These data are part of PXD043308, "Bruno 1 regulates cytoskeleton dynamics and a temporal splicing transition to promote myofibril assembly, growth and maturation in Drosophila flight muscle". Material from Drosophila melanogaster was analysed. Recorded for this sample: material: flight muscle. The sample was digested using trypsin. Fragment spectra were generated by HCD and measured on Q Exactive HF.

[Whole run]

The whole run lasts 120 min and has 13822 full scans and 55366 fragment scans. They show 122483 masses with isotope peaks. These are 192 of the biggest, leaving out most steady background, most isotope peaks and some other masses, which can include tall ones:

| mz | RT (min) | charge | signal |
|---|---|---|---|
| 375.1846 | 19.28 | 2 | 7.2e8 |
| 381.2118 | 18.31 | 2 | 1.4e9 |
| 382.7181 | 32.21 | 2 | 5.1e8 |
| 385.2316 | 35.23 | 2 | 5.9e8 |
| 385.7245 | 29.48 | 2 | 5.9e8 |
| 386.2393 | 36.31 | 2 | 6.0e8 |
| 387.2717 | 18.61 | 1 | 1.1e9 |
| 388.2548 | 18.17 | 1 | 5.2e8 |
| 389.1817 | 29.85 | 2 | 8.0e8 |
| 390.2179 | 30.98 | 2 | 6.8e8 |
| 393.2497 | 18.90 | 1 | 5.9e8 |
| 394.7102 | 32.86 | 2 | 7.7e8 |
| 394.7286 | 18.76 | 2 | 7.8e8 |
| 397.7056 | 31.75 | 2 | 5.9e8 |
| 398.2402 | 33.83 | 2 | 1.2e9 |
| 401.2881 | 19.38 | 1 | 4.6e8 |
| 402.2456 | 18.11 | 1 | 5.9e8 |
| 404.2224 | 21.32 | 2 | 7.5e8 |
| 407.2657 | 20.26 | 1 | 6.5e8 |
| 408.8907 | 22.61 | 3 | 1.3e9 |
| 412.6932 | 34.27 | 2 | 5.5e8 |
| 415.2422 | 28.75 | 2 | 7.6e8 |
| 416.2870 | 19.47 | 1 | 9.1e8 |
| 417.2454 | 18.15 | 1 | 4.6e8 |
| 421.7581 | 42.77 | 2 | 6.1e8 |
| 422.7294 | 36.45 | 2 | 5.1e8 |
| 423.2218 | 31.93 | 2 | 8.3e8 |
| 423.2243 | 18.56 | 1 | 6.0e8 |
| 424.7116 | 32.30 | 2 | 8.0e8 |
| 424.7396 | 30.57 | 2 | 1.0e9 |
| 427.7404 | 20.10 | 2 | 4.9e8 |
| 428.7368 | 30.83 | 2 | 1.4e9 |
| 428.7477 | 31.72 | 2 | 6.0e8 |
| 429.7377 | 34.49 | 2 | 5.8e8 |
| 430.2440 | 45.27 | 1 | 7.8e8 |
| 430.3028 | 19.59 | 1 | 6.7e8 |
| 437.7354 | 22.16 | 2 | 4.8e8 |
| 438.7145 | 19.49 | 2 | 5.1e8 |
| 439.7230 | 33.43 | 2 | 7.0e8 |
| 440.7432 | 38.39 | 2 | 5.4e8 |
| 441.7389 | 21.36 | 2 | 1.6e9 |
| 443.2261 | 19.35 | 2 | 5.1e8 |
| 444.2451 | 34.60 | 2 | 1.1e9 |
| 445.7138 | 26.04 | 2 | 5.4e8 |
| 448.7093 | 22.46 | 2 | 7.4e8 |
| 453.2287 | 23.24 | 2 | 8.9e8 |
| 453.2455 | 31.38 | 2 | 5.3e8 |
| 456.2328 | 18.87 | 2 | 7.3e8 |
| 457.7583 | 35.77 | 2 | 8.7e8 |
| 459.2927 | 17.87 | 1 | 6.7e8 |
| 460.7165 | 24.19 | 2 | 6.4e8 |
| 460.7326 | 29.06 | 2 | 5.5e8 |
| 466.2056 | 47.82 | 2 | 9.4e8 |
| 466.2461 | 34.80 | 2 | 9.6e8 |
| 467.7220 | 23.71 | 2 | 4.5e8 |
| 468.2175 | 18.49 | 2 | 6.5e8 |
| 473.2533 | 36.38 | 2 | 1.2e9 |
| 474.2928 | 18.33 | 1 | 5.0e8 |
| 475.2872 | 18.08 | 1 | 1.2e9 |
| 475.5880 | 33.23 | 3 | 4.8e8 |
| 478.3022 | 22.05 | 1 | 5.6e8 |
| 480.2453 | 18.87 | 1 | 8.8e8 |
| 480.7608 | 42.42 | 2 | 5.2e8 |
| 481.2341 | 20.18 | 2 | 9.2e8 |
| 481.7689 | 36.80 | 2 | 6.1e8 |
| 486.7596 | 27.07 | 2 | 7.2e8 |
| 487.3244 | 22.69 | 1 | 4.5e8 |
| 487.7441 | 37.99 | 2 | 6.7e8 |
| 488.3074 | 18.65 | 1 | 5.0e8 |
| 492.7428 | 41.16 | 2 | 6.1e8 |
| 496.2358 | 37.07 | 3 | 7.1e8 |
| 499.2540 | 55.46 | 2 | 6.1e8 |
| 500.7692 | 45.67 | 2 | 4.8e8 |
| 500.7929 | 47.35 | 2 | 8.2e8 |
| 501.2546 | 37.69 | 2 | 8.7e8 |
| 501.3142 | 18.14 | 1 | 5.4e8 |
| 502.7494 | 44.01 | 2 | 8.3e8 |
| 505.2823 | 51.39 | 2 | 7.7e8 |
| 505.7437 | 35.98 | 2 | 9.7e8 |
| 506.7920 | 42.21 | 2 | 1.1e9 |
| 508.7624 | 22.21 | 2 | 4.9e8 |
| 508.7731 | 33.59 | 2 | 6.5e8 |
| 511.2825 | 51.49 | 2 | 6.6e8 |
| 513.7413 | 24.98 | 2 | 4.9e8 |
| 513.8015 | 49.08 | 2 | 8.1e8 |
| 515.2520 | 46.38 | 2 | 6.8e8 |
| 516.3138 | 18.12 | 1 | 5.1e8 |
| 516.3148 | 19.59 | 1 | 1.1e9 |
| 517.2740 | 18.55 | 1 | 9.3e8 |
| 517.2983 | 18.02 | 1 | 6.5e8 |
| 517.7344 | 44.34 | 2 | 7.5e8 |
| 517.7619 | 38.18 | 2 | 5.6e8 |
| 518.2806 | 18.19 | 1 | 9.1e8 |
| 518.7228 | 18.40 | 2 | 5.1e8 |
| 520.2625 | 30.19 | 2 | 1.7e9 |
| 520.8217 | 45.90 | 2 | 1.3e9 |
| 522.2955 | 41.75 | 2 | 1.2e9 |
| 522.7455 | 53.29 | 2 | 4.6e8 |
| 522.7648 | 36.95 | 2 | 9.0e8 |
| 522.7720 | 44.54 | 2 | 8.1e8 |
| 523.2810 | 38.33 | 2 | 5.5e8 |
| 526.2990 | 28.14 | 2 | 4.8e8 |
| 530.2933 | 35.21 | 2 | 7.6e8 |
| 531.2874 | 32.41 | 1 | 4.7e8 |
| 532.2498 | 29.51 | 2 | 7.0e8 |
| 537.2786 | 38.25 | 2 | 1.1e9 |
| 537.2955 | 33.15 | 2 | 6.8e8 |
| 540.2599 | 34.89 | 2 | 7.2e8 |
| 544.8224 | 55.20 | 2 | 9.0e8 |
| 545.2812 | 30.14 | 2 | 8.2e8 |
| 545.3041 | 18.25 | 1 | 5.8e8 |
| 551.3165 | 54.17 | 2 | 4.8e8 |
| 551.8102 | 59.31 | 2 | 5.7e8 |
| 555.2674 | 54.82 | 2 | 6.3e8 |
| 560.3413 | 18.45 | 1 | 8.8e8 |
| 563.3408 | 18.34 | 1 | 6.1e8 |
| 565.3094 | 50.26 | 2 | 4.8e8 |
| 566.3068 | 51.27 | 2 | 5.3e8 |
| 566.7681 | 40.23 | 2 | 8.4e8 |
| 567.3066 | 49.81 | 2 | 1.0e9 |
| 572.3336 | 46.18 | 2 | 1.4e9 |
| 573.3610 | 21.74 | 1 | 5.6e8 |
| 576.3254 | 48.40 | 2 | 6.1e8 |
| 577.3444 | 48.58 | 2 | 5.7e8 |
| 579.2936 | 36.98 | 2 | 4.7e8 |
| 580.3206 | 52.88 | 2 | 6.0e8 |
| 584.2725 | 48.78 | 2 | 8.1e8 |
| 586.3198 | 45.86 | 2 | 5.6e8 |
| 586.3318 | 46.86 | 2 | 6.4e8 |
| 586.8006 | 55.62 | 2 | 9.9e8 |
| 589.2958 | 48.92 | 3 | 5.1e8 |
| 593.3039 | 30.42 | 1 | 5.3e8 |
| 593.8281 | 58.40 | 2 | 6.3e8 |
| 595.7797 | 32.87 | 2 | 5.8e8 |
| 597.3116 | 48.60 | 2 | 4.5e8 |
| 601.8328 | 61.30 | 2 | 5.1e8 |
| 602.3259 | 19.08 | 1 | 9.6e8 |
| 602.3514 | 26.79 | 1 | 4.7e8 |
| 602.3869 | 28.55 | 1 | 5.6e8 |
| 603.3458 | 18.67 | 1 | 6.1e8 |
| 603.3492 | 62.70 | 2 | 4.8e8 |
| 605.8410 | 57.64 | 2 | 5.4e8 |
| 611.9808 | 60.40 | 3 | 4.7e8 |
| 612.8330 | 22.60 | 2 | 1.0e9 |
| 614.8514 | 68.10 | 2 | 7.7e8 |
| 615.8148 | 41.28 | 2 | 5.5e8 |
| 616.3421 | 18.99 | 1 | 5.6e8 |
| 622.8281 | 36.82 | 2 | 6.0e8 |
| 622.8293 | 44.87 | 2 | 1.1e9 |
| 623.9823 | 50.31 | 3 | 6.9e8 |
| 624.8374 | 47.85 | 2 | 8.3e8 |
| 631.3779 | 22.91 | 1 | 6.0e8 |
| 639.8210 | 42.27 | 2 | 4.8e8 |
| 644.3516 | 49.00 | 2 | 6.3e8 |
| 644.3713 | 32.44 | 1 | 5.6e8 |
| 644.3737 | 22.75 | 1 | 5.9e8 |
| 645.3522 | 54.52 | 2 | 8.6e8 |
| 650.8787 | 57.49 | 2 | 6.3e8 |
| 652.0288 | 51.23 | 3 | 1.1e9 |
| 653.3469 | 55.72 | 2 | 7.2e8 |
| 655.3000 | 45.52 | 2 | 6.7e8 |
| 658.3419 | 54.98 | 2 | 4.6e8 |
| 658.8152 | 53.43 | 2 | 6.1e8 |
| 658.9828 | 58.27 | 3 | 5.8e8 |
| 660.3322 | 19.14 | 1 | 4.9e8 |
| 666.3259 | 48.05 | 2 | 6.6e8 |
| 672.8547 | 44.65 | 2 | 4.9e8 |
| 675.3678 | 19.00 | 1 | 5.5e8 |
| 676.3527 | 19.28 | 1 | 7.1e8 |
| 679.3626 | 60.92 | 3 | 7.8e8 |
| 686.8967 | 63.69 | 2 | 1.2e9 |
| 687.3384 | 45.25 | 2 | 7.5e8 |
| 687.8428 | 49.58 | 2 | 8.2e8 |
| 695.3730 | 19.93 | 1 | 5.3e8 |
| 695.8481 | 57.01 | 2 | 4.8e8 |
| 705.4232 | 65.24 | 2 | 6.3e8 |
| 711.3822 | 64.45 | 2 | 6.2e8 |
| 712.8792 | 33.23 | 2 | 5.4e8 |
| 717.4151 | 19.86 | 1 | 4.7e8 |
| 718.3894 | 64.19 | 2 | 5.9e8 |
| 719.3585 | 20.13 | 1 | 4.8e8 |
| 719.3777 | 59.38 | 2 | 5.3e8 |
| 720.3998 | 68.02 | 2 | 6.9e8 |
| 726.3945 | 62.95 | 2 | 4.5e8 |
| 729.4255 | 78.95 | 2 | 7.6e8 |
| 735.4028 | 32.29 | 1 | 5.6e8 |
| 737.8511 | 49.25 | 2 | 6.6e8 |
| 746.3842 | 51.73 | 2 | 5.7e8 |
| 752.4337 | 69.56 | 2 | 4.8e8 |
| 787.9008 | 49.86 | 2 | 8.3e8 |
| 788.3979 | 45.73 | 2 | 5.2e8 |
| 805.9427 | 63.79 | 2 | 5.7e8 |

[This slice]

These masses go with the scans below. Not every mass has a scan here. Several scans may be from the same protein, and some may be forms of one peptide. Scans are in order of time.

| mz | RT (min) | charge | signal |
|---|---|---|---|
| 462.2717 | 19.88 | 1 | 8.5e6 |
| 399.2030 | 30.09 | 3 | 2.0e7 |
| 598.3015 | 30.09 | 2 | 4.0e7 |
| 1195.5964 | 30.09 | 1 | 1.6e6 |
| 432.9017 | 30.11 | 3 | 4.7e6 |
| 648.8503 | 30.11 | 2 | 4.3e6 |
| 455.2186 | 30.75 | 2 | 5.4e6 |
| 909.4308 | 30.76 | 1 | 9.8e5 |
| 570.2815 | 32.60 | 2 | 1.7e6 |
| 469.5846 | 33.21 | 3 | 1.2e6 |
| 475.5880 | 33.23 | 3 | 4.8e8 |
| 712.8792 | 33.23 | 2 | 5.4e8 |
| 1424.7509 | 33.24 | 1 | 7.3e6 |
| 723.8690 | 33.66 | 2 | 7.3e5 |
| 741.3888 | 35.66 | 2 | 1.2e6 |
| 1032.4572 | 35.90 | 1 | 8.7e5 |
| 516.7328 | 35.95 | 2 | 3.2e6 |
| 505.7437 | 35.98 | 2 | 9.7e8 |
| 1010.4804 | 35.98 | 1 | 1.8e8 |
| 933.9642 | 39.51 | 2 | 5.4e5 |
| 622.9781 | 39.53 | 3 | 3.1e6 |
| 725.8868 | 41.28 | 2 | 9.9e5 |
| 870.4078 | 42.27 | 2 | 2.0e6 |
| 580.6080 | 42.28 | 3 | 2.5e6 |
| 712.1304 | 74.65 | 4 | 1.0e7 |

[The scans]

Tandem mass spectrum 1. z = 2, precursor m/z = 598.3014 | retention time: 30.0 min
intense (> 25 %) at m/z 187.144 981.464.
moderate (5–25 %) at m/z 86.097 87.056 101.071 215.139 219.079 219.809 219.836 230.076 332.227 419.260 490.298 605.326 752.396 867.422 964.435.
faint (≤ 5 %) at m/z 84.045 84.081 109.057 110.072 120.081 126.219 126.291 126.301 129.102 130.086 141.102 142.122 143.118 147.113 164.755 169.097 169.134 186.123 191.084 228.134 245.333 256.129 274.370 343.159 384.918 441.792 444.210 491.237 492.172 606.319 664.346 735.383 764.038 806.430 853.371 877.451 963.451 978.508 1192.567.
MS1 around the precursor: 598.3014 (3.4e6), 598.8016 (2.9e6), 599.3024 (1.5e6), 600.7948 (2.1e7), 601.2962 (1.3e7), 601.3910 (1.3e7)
Potential peptides:
1. TLNDFDASK[+57.0215]K [0.90]
From: Myosin heavy chain, muscle (Mhc, P05661)
Labelled peaks: 84.081 is immonium K-NH3; 86.097 is immonium L/I; 87.056 is immonium N; 120.081 is immonium F; 129.102 is y1-H2O; 130.086 is y1-NH3; 147.113 is y1; 187.144 is a2; 215.139 is b2; 228.134 is LN internal; 230.076 is ND internal; 332.227 is y2; 343.159 is LND internal; 419.260 is y3; 444.210 is b4; 490.298 is y4; 491.237 is y8++; 492.172 is NDFD internal; 605.326 is y5; 752.396 is y6; 867.422 is y7; 963.451 is y8-H2O; 964.435 is y8-NH3; 981.464 is y8

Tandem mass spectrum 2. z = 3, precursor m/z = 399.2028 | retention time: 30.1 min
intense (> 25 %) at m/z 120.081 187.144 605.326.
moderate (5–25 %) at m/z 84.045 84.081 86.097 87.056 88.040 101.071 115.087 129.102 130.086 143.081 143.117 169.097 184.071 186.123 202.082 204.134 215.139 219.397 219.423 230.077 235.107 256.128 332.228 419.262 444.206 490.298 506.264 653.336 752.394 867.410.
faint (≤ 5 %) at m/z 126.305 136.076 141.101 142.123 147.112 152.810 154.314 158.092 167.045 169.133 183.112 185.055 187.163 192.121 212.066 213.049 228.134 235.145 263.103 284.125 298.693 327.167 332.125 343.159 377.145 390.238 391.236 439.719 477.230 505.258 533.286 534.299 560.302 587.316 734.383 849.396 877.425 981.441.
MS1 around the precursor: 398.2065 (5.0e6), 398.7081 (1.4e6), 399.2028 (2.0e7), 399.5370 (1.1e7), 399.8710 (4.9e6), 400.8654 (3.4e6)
The same neutral mass as scan 1, at another charge and at about the same time. The peaks in common include scan 1's b4, y1, y2, y3, y4, y5, y6 and y7.
Potential peptides:
1. TLNDFDASK[+57.0215]K [0.75]
From: Myosin heavy chain, muscle (Mhc, P05661), if the peptide is right
Labelled peaks: 84.081 is immonium K-NH3; 86.097 is immonium L/I; 87.056 is immonium N; 88.040 is immonium D; 120.081 is immonium F; 129.102 is y1-H2O; 130.086 is y1-NH3; 147.112 is y1; 187.144 is a2; 202.082 is ND-CO internal; 215.139 is b2; 228.134 is LN internal; 230.077 is ND internal; 235.107 is DF-CO internal; 263.103 is DF internal; 332.228 is y2; 343.159 is LND internal; 377.145 is NDF internal; 419.262 is y3; 444.206 is b4; 490.298 is y4; 587.316 is y5-H2O; 605.326 is y5; 734.383 is y6-H2O; 752.394 is y6; 849.396 is y7-H2O; 867.410 is y7

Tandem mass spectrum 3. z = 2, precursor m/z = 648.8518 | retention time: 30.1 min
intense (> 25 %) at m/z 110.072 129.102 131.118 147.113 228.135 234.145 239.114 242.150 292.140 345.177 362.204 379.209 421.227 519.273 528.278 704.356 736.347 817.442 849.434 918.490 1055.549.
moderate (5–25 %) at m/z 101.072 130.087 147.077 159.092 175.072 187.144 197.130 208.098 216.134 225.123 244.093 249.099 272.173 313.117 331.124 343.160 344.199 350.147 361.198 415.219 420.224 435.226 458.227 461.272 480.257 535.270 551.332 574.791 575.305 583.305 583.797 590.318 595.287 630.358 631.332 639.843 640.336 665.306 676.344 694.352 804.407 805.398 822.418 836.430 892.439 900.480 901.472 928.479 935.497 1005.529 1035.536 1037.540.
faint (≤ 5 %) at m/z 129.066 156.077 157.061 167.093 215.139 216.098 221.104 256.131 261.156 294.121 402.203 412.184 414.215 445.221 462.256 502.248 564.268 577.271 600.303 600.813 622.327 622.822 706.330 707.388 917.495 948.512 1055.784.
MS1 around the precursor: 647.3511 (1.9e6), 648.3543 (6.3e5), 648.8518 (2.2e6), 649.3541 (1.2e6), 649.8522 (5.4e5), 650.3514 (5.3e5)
Potential peptides:
1. LQHTLNEVQSK [0.99]
From: Myosin heavy chain, muscle (Mhc, P05661)
Labelled peaks: 101.072 is immonium Q; 110.072 is immonium H; 129.102 is y1-H2O; 130.087 is y1-NH3; 147.113 is y1; 187.144 is TL-CO internal; 197.130 is TL-H2O internal; 215.139 is TL internal; 216.098 is QS internal; 216.134 is y2-H2O; 221.104 is HT-H2O internal; 225.123 is b2-NH3; 228.135 is LN internal; 234.145 is y2; 239.114 is HT internal; 242.150 is b2; 244.093 is NE internal; 343.160 is NEV internal; 345.177 is y3-NH3; 361.198 is b3-H2O; 362.204 is y3; 379.209 is b3; 458.227 is TLNE internal; 461.272 is y4; 480.257 is b4; 519.273 is y9-H2O++; 528.278 is y9++; 583.305 is y10-H2O++; 583.797 is y10-NH3++; 590.318 is y5; 639.843 is p-H2O++; 640.336 is p-NH3++; 704.356 is y6; 707.388 is b6; 817.442 is y7; 836.430 is b7; 900.480 is y8-H2O; 901.472 is y8-NH3; 918.490 is y8; 935.497 is b8; 1037.540 is y9-H2O; 1055.549 is y9

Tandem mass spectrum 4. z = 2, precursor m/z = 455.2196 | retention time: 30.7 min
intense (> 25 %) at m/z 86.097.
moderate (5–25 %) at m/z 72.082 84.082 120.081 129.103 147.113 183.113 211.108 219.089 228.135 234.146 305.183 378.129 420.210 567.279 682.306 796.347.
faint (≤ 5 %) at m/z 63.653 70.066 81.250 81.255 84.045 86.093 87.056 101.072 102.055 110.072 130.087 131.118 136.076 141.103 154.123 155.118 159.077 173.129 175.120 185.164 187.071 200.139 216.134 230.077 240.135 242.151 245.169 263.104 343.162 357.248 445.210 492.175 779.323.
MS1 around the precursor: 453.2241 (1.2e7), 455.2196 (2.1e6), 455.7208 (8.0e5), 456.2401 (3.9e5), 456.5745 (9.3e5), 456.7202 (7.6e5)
Potential peptides:
1. LNDFDASK [0.99]
From: Myosin heavy chain, muscle (Mhc, P05661)
Labelled peaks: 84.082 is immonium K-NH3; 86.097 is immonium L/I; 87.056 is immonium N; 120.081 is immonium F; 129.103 is y1-H2O; 130.087 is y1-NH3; 147.113 is y1; 159.077 is AS internal; 187.071 is DA internal; 200.139 is a2; 211.108 is b2-NH3; 216.134 is y2-H2O; 228.135 is b2; 230.077 is ND internal; 234.146 is y2; 263.104 is DF internal; 305.183 is y3; 343.162 is b3; 378.129 is DFD internal; 420.210 is y4; 492.175 is NDFD internal; 567.279 is y5; 682.306 is y6; 779.323 is y7-NH3; 796.347 is y7

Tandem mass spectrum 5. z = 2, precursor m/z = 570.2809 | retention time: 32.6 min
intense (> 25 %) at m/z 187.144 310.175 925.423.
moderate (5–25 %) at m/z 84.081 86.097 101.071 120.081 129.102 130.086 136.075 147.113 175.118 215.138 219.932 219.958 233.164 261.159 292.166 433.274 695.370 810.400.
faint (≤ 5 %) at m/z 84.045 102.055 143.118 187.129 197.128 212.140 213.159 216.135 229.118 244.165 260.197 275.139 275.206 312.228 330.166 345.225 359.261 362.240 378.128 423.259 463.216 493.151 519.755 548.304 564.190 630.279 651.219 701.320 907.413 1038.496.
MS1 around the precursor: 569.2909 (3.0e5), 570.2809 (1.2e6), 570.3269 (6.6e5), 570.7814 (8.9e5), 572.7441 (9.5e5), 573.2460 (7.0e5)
Against scan 1, this peptide measures about 56.04 Da lighter. The peaks in common include scan 1's b2 and y1. Moved by the same mass, divided by the ion's charge: that scan's y8 to 925.423, y8++ to 463.216.
Potential peptides:
1. TLN[+0.9840]DFDASKK [0.99]
From: Myosin heavy chain, muscle (Mhc, P05661)
Labelled peaks: 84.081 is immonium K-NH3; 86.097 is immonium L/I; 120.081 is immonium F; 129.102 is y1-H2O; 130.086 is y1-NH3; 147.113 is y1; 187.144 is a2; 197.128 is b2-H2O; 215.138 is b2; 216.135 is SK internal; 229.118 is LN[+0.9840] internal; 275.206 is y2; 330.166 is b3; 362.240 is y3; 378.128 is N[+0.9840]DF internal; 433.274 is y4; 463.216 is y8++; 519.755 is y9++; 548.304 is y5; 695.370 is y6; 810.400 is y7; 907.413 is y8-H2O; 925.423 is y8; 1038.496 is y9

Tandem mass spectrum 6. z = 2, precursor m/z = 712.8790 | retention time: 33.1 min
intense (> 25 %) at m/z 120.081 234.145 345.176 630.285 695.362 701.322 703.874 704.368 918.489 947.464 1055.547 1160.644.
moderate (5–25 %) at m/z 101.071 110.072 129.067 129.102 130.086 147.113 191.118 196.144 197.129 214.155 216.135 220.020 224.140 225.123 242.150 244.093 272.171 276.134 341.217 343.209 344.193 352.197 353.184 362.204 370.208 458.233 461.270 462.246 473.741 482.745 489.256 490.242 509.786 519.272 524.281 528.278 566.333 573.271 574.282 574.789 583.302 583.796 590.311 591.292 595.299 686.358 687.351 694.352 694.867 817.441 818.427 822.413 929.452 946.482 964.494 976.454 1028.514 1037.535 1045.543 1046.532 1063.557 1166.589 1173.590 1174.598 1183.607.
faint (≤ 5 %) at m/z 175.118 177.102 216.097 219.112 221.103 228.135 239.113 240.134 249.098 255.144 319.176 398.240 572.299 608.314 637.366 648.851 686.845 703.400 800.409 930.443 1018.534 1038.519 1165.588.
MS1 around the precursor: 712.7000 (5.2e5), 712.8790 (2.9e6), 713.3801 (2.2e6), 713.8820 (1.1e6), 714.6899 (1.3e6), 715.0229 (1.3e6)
Relative to scan 3, this peptide measures about 128.05 Da heavier. Recurring here: scan 3's y2, y3, y4, y5, y7, y8, y9 and y9++. Moved by the same mass: that scan's b2 to 370.208 (b3 here), b4 to 608.314 (b5 here), b8 to 1063.557 (b9 here).
Potential peptides:
1. QLQHTLNEVQSK [0.99]
From: Myosin heavy chain, muscle (Mhc, P05661)
Labelled peaks: 101.071 is a1; 110.072 is immonium H; 129.102 is y1-H2O; 130.086 is y1-NH3; 147.113 is y1; 214.155 is a2; 216.097 is QS internal; 216.135 is y2-H2O; 221.103 is HT-H2O internal; 224.140 is b2-H2O; 225.123 is b2-NH3; 228.135 is LN internal; 234.145 is y2; 239.113 is HT internal; 242.150 is b2; 244.093 is NE internal; 344.193 is y3-H2O; 345.176 is y3-NH3; 352.197 is b3-H2O; 353.184 is b3-NH3; 362.204 is y3; 370.208 is b3; 461.270 is y4; 473.741 is b8-H2O++; 482.745 is b8++; 489.256 is b4-H2O; 490.242 is b4-NH3; 519.272 is y9-H2O++; 528.278 is y9++; 572.299 is y5-H2O; 583.302 is y10-H2O++; 583.796 is y10-NH3++; 590.311 is y5; 591.292 is b5-NH3; 608.314 is b5; 648.851 is y11++; 703.874 is p-H2O++; 800.409 is y7-NH3; 817.441 is y7; 918.489 is y8; 946.482 is b8-H2O; 947.464 is b8-NH3; 1037.535 is y9-H2O; 1038.519 is y9-NH3; 1045.543 is b9-H2O; 1046.532 is b9-NH3; 1055.547 is y9; 1063.557 is b9; 1165.588 is y10-H2O; 1166.589 is y10-NH3; 1173.590 is b10-H2O; 1183.607 is y10

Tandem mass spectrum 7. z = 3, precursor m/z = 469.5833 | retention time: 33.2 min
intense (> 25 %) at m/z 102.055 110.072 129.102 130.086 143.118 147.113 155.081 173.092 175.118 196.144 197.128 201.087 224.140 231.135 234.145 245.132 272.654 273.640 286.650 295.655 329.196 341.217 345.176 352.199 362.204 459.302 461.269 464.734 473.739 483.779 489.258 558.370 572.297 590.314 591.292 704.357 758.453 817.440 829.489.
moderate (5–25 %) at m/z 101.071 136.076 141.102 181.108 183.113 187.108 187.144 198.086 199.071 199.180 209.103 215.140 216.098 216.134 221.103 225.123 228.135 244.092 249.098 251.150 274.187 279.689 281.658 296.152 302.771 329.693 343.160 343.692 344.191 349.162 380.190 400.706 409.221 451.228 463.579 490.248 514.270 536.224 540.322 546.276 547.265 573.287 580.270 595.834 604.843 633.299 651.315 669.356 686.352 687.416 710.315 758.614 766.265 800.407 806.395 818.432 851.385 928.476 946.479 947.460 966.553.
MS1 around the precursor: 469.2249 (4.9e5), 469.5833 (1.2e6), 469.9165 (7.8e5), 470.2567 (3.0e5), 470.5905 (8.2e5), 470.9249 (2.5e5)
Relative to scan 6, this peptide measures about 18.02 Da lighter. Recurring here: scan 6's y1, y2, y3 and y4. Shifted by that mass, divided by the ion's charge: that scan's b8++ to 473.739.
Potential peptides:
1. QLQHT[-18.0106]LNEVQSK [0.65]
From: Myosin heavy chain, muscle (Mhc, P05661), if the peptide is right
Labelled peaks: 101.071 is a1; 102.055 is immonium E; 110.072 is immonium H; 129.102 is y1-H2O; 130.086 is y1-NH3; 147.113 is y1; 173.092 is y3-NH3++; 197.128 is T[-18.0106]L internal; 198.086 is QS-H2O internal; 216.098 is QS internal; 216.134 is y2-H2O; 221.103 is HT[-18.0106] internal; 224.140 is b2-H2O; 225.123 is b2-NH3; 228.135 is LN internal; 234.145 is y2; 244.092 is NE internal; 245.132 is b4-H2O++; 286.650 is b5-H2O++; 295.655 is b5++; 343.160 is NEV internal; 344.191 is y3-H2O; 345.176 is y3-NH3; 349.162 is QHT[-18.0106] internal; 352.199 is b6++; 362.204 is y3; 400.706 is b7-NH3++; 409.221 is b7++; 461.269 is y4; 463.579 is p-H2O+++; 464.734 is b8-H2O++; 473.739 is b8++; 489.258 is b4-H2O; 490.248 is b4-NH3; 514.270 is b9-H2O++; 572.297 is b5-H2O; 573.287 is b5-NH3; 590.314 is b5; 686.352 is b6-NH3; 704.357 is y6; 800.407 is b7-NH3; 817.440 is b7; 928.476 is b8-H2O; 946.479 is b8

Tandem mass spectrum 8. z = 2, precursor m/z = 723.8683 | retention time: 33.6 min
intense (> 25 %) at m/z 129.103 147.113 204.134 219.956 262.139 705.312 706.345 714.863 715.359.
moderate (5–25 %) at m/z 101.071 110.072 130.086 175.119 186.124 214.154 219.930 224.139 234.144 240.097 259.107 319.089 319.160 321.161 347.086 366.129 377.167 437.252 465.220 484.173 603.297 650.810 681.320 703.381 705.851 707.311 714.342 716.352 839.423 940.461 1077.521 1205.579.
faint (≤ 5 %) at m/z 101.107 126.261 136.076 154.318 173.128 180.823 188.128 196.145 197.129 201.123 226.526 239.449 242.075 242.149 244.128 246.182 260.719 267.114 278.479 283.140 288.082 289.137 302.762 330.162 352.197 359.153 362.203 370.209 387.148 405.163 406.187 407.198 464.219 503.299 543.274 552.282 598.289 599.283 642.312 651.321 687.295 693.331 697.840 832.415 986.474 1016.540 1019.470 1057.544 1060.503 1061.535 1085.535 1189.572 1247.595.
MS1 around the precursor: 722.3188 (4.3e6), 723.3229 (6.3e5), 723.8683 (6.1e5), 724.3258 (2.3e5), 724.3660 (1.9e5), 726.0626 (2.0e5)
Compared with scan 6, this peptide measures about 21.98 Da heavier. Recurring here: that scan's b2, b3, y1, y2 and y3. Shifted by that mass: that scan's b9 to 1085.535, y7 to 839.423, y8 to 940.461, y9 to 1077.521, y10 to 1205.579.
Potential peptides:
1. QLQHTLNEVQSK plus a sodium ion in place of a proton (+21.982 Da), site not determined [0.90]
From: Myosin heavy chain, muscle (Mhc, P05661)
Labelled peaks: 101.071 is a1; 101.107 is immonium K; 110.072 is immonium H; 129.103 is y1-H2O; 130.086 is y1-NH3; 147.113 is y1; 214.154 is a2; 224.139 is b2-H2O; 234.144 is y2; 242.149 is b2; 352.197 is b3-H2O; 362.203 is y3; 370.209 is b3; 543.274 is b9++; 598.289 is b10-H2O++; 603.297 is y10++; 642.312 is b11-NH3++; 650.810 is b11++; 651.321 is y11-NH3++; 703.381 is b6-H2O; 714.863 is p-H2O++; 715.359 is p-NH3++; 839.423 is y7; 940.461 is y8; 986.474 is b8; 1057.544 is a9; 1060.503 is y9-NH3; 1077.521 is y9; 1085.535 is b9; 1205.579 is y10

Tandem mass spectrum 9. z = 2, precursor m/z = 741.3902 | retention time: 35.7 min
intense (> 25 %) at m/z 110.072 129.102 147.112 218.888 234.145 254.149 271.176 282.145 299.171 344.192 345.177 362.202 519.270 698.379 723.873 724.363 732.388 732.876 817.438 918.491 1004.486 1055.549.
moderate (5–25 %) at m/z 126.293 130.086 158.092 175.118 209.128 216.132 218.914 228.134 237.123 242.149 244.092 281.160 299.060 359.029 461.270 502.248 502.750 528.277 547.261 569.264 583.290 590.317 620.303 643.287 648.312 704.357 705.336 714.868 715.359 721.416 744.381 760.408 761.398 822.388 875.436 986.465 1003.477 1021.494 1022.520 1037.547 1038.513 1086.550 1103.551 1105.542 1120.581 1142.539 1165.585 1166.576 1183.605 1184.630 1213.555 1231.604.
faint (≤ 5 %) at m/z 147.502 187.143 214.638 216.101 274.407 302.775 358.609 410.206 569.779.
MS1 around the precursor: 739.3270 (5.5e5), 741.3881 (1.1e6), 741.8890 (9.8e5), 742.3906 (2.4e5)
Potential peptides: no peptide assigned

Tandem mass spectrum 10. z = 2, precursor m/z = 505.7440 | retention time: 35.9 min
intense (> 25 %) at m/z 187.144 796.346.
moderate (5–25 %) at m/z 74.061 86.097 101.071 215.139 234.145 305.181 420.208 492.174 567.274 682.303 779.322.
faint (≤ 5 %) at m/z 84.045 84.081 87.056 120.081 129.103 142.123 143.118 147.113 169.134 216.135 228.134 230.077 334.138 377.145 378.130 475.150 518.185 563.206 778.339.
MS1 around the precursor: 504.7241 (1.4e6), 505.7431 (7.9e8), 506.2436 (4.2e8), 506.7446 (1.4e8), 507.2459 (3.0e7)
Compared with scan 4, the neutral mass is about 101.05 Da heavier. The peaks in common include scan 4's y1, y2, y3, y4, y5, y6 and y7.
Potential peptides:
1. TLNDFDASK [0.99]
From: Myosin heavy chain, muscle (Mhc, P05661)
Labelled peaks: 74.061 is a1; 84.081 is immonium K-NH3; 86.097 is immonium L/I; 87.056 is immonium N; 120.081 is immonium F; 129.103 is y1-H2O; 147.113 is y1; 187.144 is a2; 215.139 is b2; 216.135 is y2-H2O; 228.134 is LN internal; 230.077 is ND internal; 234.145 is y2; 305.181 is y3; 334.138 is FDA internal; 377.145 is NDF internal; 378.130 is DFD internal; 420.208 is y4; 492.174 is NDFD internal; 567.274 is y5; 682.303 is y6; 778.339 is y7-H2O; 779.322 is y7-NH3; 796.346 is y7

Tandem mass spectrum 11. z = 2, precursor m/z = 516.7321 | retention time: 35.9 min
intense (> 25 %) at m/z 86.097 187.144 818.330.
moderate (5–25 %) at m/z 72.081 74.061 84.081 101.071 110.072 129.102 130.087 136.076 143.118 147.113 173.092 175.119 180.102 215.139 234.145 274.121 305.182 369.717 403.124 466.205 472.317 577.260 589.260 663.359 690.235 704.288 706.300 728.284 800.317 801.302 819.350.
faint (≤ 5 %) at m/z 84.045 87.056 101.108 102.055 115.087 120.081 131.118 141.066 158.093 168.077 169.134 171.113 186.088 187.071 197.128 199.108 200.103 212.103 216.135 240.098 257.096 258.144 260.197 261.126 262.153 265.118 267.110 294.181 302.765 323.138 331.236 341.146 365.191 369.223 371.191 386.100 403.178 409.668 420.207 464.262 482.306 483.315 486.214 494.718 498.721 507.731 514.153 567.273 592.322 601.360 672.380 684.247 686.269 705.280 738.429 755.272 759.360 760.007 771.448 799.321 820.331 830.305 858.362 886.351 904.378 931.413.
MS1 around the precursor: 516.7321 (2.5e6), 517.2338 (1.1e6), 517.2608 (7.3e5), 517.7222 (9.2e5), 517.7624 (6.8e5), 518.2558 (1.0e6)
Relative to scan 10, the neutral mass is about 21.98 Da heavier. Shared peaks include that scan's b2, y1, y2, y3, y4 and y5. Shifted by that mass: that scan's y6 to 704.288, y7 to 818.330.
Potential peptides:
1. TLNDFDASK and a sodium ion in place of a proton (+21.982 Da), position not fixed by the fragments [0.90]
From: Myosin heavy chain, muscle (Mhc, P05661)
Labelled peaks: 74.061 is a1; 84.081 is immonium K-NH3; 86.097 is immonium L/I; 87.056 is immonium N; 101.108 is immonium K; 120.081 is immonium F; 129.102 is y1-H2O; 130.087 is y1-NH3; 147.113 is y1; 187.071 is DA internal; 187.144 is a2; 197.128 is b2-H2O; 215.139 is b2; 216.135 is y2-H2O; 234.145 is y2; 305.182 is y3; 403.178 is y4-NH3; 409.668 is y7++; 420.207 is y4; 466.205 is y8++; 507.731 is p-H2O++; 514.153 is ND[+21.9819]FD internal; 567.273 is y5; 686.269 is y6-H2O; 704.288 is y6; 728.284 is b6; 799.321 is b7; 800.317 is y7-H2O; 801.302 is y7-NH3; 818.330 is y7; 858.362 is a8; 886.351 is b8; 931.413 is y8

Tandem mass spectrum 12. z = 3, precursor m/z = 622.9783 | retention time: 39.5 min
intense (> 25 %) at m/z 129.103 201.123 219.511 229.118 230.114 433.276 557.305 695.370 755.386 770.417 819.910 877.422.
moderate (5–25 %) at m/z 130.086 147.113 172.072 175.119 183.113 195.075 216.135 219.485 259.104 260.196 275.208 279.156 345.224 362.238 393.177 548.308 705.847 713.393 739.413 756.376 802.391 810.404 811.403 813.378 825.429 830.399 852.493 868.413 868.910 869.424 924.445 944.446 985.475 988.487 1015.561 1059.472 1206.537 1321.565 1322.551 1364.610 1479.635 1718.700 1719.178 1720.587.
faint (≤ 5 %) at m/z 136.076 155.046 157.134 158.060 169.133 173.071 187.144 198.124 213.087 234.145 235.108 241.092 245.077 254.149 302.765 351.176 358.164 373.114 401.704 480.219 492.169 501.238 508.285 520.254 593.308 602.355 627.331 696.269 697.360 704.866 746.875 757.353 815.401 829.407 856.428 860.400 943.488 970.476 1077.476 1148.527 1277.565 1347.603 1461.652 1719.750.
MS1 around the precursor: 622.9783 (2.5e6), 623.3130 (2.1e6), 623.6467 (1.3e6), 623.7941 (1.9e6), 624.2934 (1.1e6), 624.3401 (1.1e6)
Against scan 5, the neutral mass is about 727.37 Da heavier. Recurring here: that scan's y1, y2, y3, y4, y5, y6 and y7.
Potential peptides:
1. LDETNRTLNDFDASKK [0.99]
From: Myosin heavy chain, muscle (Mhc, P05661)
Labelled peaks: 129.103 is y1-H2O; 130.086 is y1-NH3; 147.113 is y1; 201.123 is a2; 229.118 is b2; 275.208 is y2; 358.164 is b3; 362.238 is y3; 433.276 is y4; 520.254 is b9-H2O++; 548.308 is y5; 695.370 is y6; 704.866 is y12++; 746.875 is y13-NH3++; 755.386 is y13++; 810.404 is y7; 811.403 is y14-NH3++; 813.378 is b7-NH3; 819.910 is y14++; 830.399 is b7; 868.413 is y15-H2O++; 868.910 is y15-NH3++; 877.422 is y15++; 924.445 is y8; 943.488 is b8

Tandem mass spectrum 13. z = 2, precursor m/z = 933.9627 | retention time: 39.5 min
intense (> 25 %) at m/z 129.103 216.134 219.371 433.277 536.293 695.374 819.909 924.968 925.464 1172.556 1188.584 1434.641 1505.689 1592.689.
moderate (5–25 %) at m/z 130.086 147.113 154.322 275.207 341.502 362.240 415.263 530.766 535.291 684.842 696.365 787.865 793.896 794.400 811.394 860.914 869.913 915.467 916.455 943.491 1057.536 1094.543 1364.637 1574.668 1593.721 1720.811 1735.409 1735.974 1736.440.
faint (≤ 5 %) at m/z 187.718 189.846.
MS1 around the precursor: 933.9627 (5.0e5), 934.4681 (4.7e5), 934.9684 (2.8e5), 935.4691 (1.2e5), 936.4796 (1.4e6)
Same neutral mass as scan 12, in a different charge state and at about the same time. The peaks in common include scan 12's b8, y1, y2, y3, y4, y6 and y14++.
Potential peptides:
1. LDETNRTLNDFDASKK [0.99]
From: Myosin heavy chain, muscle (Mhc, P05661)
Labelled peaks: 129.103 is y1-H2O; 130.086 is y1-NH3; 147.113 is y1; 216.134 is SK internal; 275.207 is y2; 362.240 is y3; 415.263 is y4-H2O; 433.277 is y4; 695.374 is y6; 787.865 is b14-H2O++; 811.394 is y14-NH3++; 819.909 is y14++; 860.914 is b15++; 924.968 is p-H2O++; 925.464 is p-NH3++; 943.491 is b8; 1057.536 is b9; 1172.556 is b10; 1434.641 is b12; 1505.689 is b13; 1720.811 is b15

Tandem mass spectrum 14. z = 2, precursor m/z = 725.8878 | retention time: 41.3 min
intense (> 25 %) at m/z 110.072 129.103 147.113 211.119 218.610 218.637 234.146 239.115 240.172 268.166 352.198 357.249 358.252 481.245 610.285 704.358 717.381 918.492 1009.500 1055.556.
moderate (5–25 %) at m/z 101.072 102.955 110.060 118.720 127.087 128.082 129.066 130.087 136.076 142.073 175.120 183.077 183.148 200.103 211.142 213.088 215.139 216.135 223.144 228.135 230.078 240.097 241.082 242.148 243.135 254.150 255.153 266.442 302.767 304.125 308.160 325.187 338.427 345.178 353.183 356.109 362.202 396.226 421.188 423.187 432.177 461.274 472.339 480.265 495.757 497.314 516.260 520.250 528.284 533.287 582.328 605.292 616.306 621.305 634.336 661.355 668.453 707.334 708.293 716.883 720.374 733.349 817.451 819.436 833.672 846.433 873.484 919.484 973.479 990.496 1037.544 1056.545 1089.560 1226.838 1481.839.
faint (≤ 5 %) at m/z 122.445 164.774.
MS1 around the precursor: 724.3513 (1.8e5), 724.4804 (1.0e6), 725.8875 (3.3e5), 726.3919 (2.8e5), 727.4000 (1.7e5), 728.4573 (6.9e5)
Relative to scan 6, this peptide measures about 26.02 Da heavier. Recurring here: scan 6's y1, y2, y3, y4, y7, y8, y9 and y9++. Moved by the same mass, divided by the ion's charge: that scan's b2 to 268.166, b3 to 396.226, b5 to 634.336, b8++ to 495.757, b9 to 1089.560.
Potential peptides:
1. [+26.0157]-QLQHTLNEVQSK [0.85]
From: Myosin heavy chain, muscle (Mhc, P05661)
Labelled peaks: 101.072 is immonium Q; 110.072 is immonium H; 127.087 is a1; 129.103 is y1-H2O; 130.087 is y1-NH3; 147.113 is y1; 216.135 is y2-H2O; 234.146 is y2; 240.172 is a2; 268.166 is b2; 345.178 is y3-NH3; 352.198 is HTL internal; 362.202 is y3; 396.226 is b3; 461.274 is y4; 495.757 is b8++; 516.260 is b4-NH3; 528.284 is y9++; 533.287 is b4; 634.336 is b5; 704.358 is y6; 716.883 is p-H2O++; 717.381 is p-NH3++; 817.451 is y7; 918.492 is y8; 973.479 is b8-NH3; 990.496 is b8; 1037.544 is y9-H2O; 1055.556 is y9; 1089.560 is b9

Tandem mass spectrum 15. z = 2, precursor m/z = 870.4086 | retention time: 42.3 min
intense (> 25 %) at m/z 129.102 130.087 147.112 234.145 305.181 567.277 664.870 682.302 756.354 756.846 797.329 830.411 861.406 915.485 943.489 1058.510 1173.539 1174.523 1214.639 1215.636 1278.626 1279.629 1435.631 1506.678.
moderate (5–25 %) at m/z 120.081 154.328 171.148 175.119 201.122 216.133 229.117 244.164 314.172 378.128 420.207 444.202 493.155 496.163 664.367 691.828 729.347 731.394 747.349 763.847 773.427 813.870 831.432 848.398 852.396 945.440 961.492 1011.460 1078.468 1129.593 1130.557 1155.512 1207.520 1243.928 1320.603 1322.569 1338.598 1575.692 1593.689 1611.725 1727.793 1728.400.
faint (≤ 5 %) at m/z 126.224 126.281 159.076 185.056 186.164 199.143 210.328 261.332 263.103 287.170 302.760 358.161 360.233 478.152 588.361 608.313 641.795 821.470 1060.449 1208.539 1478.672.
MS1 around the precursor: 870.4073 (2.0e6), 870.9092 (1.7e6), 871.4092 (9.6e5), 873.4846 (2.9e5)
Compared with scan 13, the neutral mass is about 127.11 Da lighter. The peaks in common include that scan's b8 and y1. Moved by the same mass, divided by the ion's charge: that scan's b15 to 1593.689 (b14 here), y14++ to 756.354 (y13++ here).
Potential peptides:
1. LDETNRTLN[+0.9840]DFDASK [0.99]
From: Myosin heavy chain, muscle (Mhc, P05661)
Labelled peaks: 120.081 is immonium F; 129.102 is y1-H2O; 130.087 is y1-NH3; 147.112 is y1; 159.076 is AS internal; 201.122 is a2; 216.133 is y2-H2O; 229.117 is b2; 234.145 is y2; 263.103 is DF internal; 287.170 is y3-H2O; 305.181 is y3; 358.161 is b3; 378.128 is N[+0.9840]DF internal; 420.207 is y4; 493.155 is N[+0.9840]DFD internal; 567.277 is y5; 682.302 is y6; 691.828 is y12++; 729.347 is b6; 747.349 is y13-H2O++; 756.354 is y13++; 797.329 is y7; 813.870 is y14++; 861.406 is p-H2O++; 915.485 is a8; 943.489 is b8; 1011.460 is y9; 1058.510 is b9; 1155.512 is b10-H2O; 1173.539 is b10; 1320.603 is b11; 1435.631 is b12; 1478.672 is a13; 1506.678 is b13; 1575.692 is b14-H2O; 1593.689 is b14

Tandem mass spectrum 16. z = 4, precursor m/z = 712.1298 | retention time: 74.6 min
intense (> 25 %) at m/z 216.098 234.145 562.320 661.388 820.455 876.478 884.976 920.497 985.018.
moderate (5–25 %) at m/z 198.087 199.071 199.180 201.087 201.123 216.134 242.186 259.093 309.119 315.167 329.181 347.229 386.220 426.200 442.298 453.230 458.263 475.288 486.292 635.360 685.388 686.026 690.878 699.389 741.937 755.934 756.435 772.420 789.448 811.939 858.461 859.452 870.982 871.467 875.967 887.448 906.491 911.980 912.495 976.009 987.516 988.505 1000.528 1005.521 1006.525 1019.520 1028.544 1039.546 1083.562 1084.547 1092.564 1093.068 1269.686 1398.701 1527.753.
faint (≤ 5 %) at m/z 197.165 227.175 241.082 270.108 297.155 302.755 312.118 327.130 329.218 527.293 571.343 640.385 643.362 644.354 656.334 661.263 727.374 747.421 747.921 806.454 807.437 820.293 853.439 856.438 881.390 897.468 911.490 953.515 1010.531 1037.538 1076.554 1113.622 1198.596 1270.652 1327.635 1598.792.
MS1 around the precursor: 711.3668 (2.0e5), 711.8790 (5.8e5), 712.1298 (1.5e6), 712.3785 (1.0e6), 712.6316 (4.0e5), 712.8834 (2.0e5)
Potential peptides:
1. KLSIENSDLLRQLEEAESQVSQLSK selected as M+1 [0.99]
From: Myosin heavy chain, muscle (Mhc, P05661)
Labelled peaks: 198.087 is SQ-H2O internal; 199.180 is LL-CO internal; 201.087 is EA internal; 201.123 is LS internal; 216.098 is SQ internal; 216.134 is y2-H2O; 227.175 is LL internal; 234.145 is y2; 241.082 is EE-H2O internal; 242.186 is b2; 259.093 is EE internal; 297.155 is SQV-H2O internal; 315.167 is SQV internal; 329.181 is SQL internal; 329.218 is b3; 347.229 is y3; 386.220 is y7-H2O++; 442.298 is b4; 458.263 is y4-NH3; 475.288 is y4; 527.293 is RQLE internal; 562.320 is y5; 571.343 is b5; 635.360 is b11++; 661.388 is y6; 685.388 is b6; 686.026 is b18+++; 690.878 is b12-NH3++; 699.389 is b12++; 747.421 is b13-NH3++; 747.921 is b13-NH3++ M+1; 755.934 is b13++; 756.435 is b13++ M+1; 772.420 is b7; 789.448 is y7; 811.939 is b14-NH3++; 820.455 is b14++; 858.461 is y8-H2O; 859.452 is y8-NH3; 875.967 is b15-H2O++; 876.478 is y8; 884.976 is b15++; 887.448 is b8; 911.490 is b16-H2O++; 911.980 is b16-NH3++; 920.497 is b16++; 976.009 is b17-H2O++; 985.018 is b17++; 987.516 is y9-H2O; 1000.528 is b9; 1005.521 is y9; 1006.525 is y9 M+1; 1019.520 is b18-H2O++; 1076.554 is y10; 1083.562 is b19-H2O++; 1092.564 is b19++; 1093.068 is b19++ M+1; 1113.622 is b10

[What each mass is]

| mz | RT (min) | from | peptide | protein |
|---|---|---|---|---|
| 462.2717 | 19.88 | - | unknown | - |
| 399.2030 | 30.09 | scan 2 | TLNDFDASK[+57.0215]K (uncertain) | Mhc, if the peptide is right |
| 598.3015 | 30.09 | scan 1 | TLNDFDASK[+57.0215]K | Mhc |
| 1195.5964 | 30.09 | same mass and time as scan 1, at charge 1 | TLNDFDASK[+57.0215]K | Mhc |
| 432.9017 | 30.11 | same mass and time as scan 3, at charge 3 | LQHTLNEVQSK | Mhc |
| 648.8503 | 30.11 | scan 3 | LQHTLNEVQSK | Mhc |
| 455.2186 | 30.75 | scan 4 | LNDFDASK | Mhc |
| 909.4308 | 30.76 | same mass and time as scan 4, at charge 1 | LNDFDASK | Mhc |
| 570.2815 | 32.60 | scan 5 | TLN[+0.9840]DFDASKK | Mhc |
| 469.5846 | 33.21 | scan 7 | QLQHT[-18.0106]LNEVQSK (uncertain) | Mhc, if the peptide is right |
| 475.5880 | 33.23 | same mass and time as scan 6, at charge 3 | QLQHTLNEVQSK | Mhc |
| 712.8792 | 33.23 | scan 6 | QLQHTLNEVQSK | Mhc |
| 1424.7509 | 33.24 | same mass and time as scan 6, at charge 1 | QLQHTLNEVQSK | Mhc |
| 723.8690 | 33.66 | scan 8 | QLQHTLNEVQSK plus a sodium ion in place of a proton (+21.982 Da), site not determined | Mhc |
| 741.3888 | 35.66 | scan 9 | unknown | - |
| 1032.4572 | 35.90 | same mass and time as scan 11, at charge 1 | TLNDFDASK with a sodium ion in place of a proton (+21.982 Da); the site is not settled | Mhc |
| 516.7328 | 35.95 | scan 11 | TLNDFDASK with a sodium ion in place of a proton (+21.982 Da); the site is not settled | Mhc |
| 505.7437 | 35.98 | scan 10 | TLNDFDASK | Mhc |
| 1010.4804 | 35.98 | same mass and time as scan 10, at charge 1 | TLNDFDASK | Mhc |
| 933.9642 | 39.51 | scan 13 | LDETNRTLNDFDASKK | Mhc |
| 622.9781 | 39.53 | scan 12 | LDETNRTLNDFDASKK | Mhc |
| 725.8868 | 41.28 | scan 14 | [+26.0157]-QLQHTLNEVQSK | Mhc |
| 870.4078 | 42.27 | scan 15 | LDETNRTLN[+0.9840]DFDASK | Mhc |
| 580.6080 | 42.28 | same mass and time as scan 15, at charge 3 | LDETNRTLN[+0.9840]DFDASK | Mhc |
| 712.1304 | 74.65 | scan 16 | KLSIENSDLLRQLEEAESQVSQLSK selected as M+1 | Mhc |

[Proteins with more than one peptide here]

- Scans 1, 3, 4, 5, 6, 8, 10, 11, 12, 13, 14, 15 and 16: 8 peptides of Myosin heavy chain, muscle (Mhc, P05661). These scans cover residues 1250-1302 of its 1962 residues. Scans 2 and 7 may belong here too.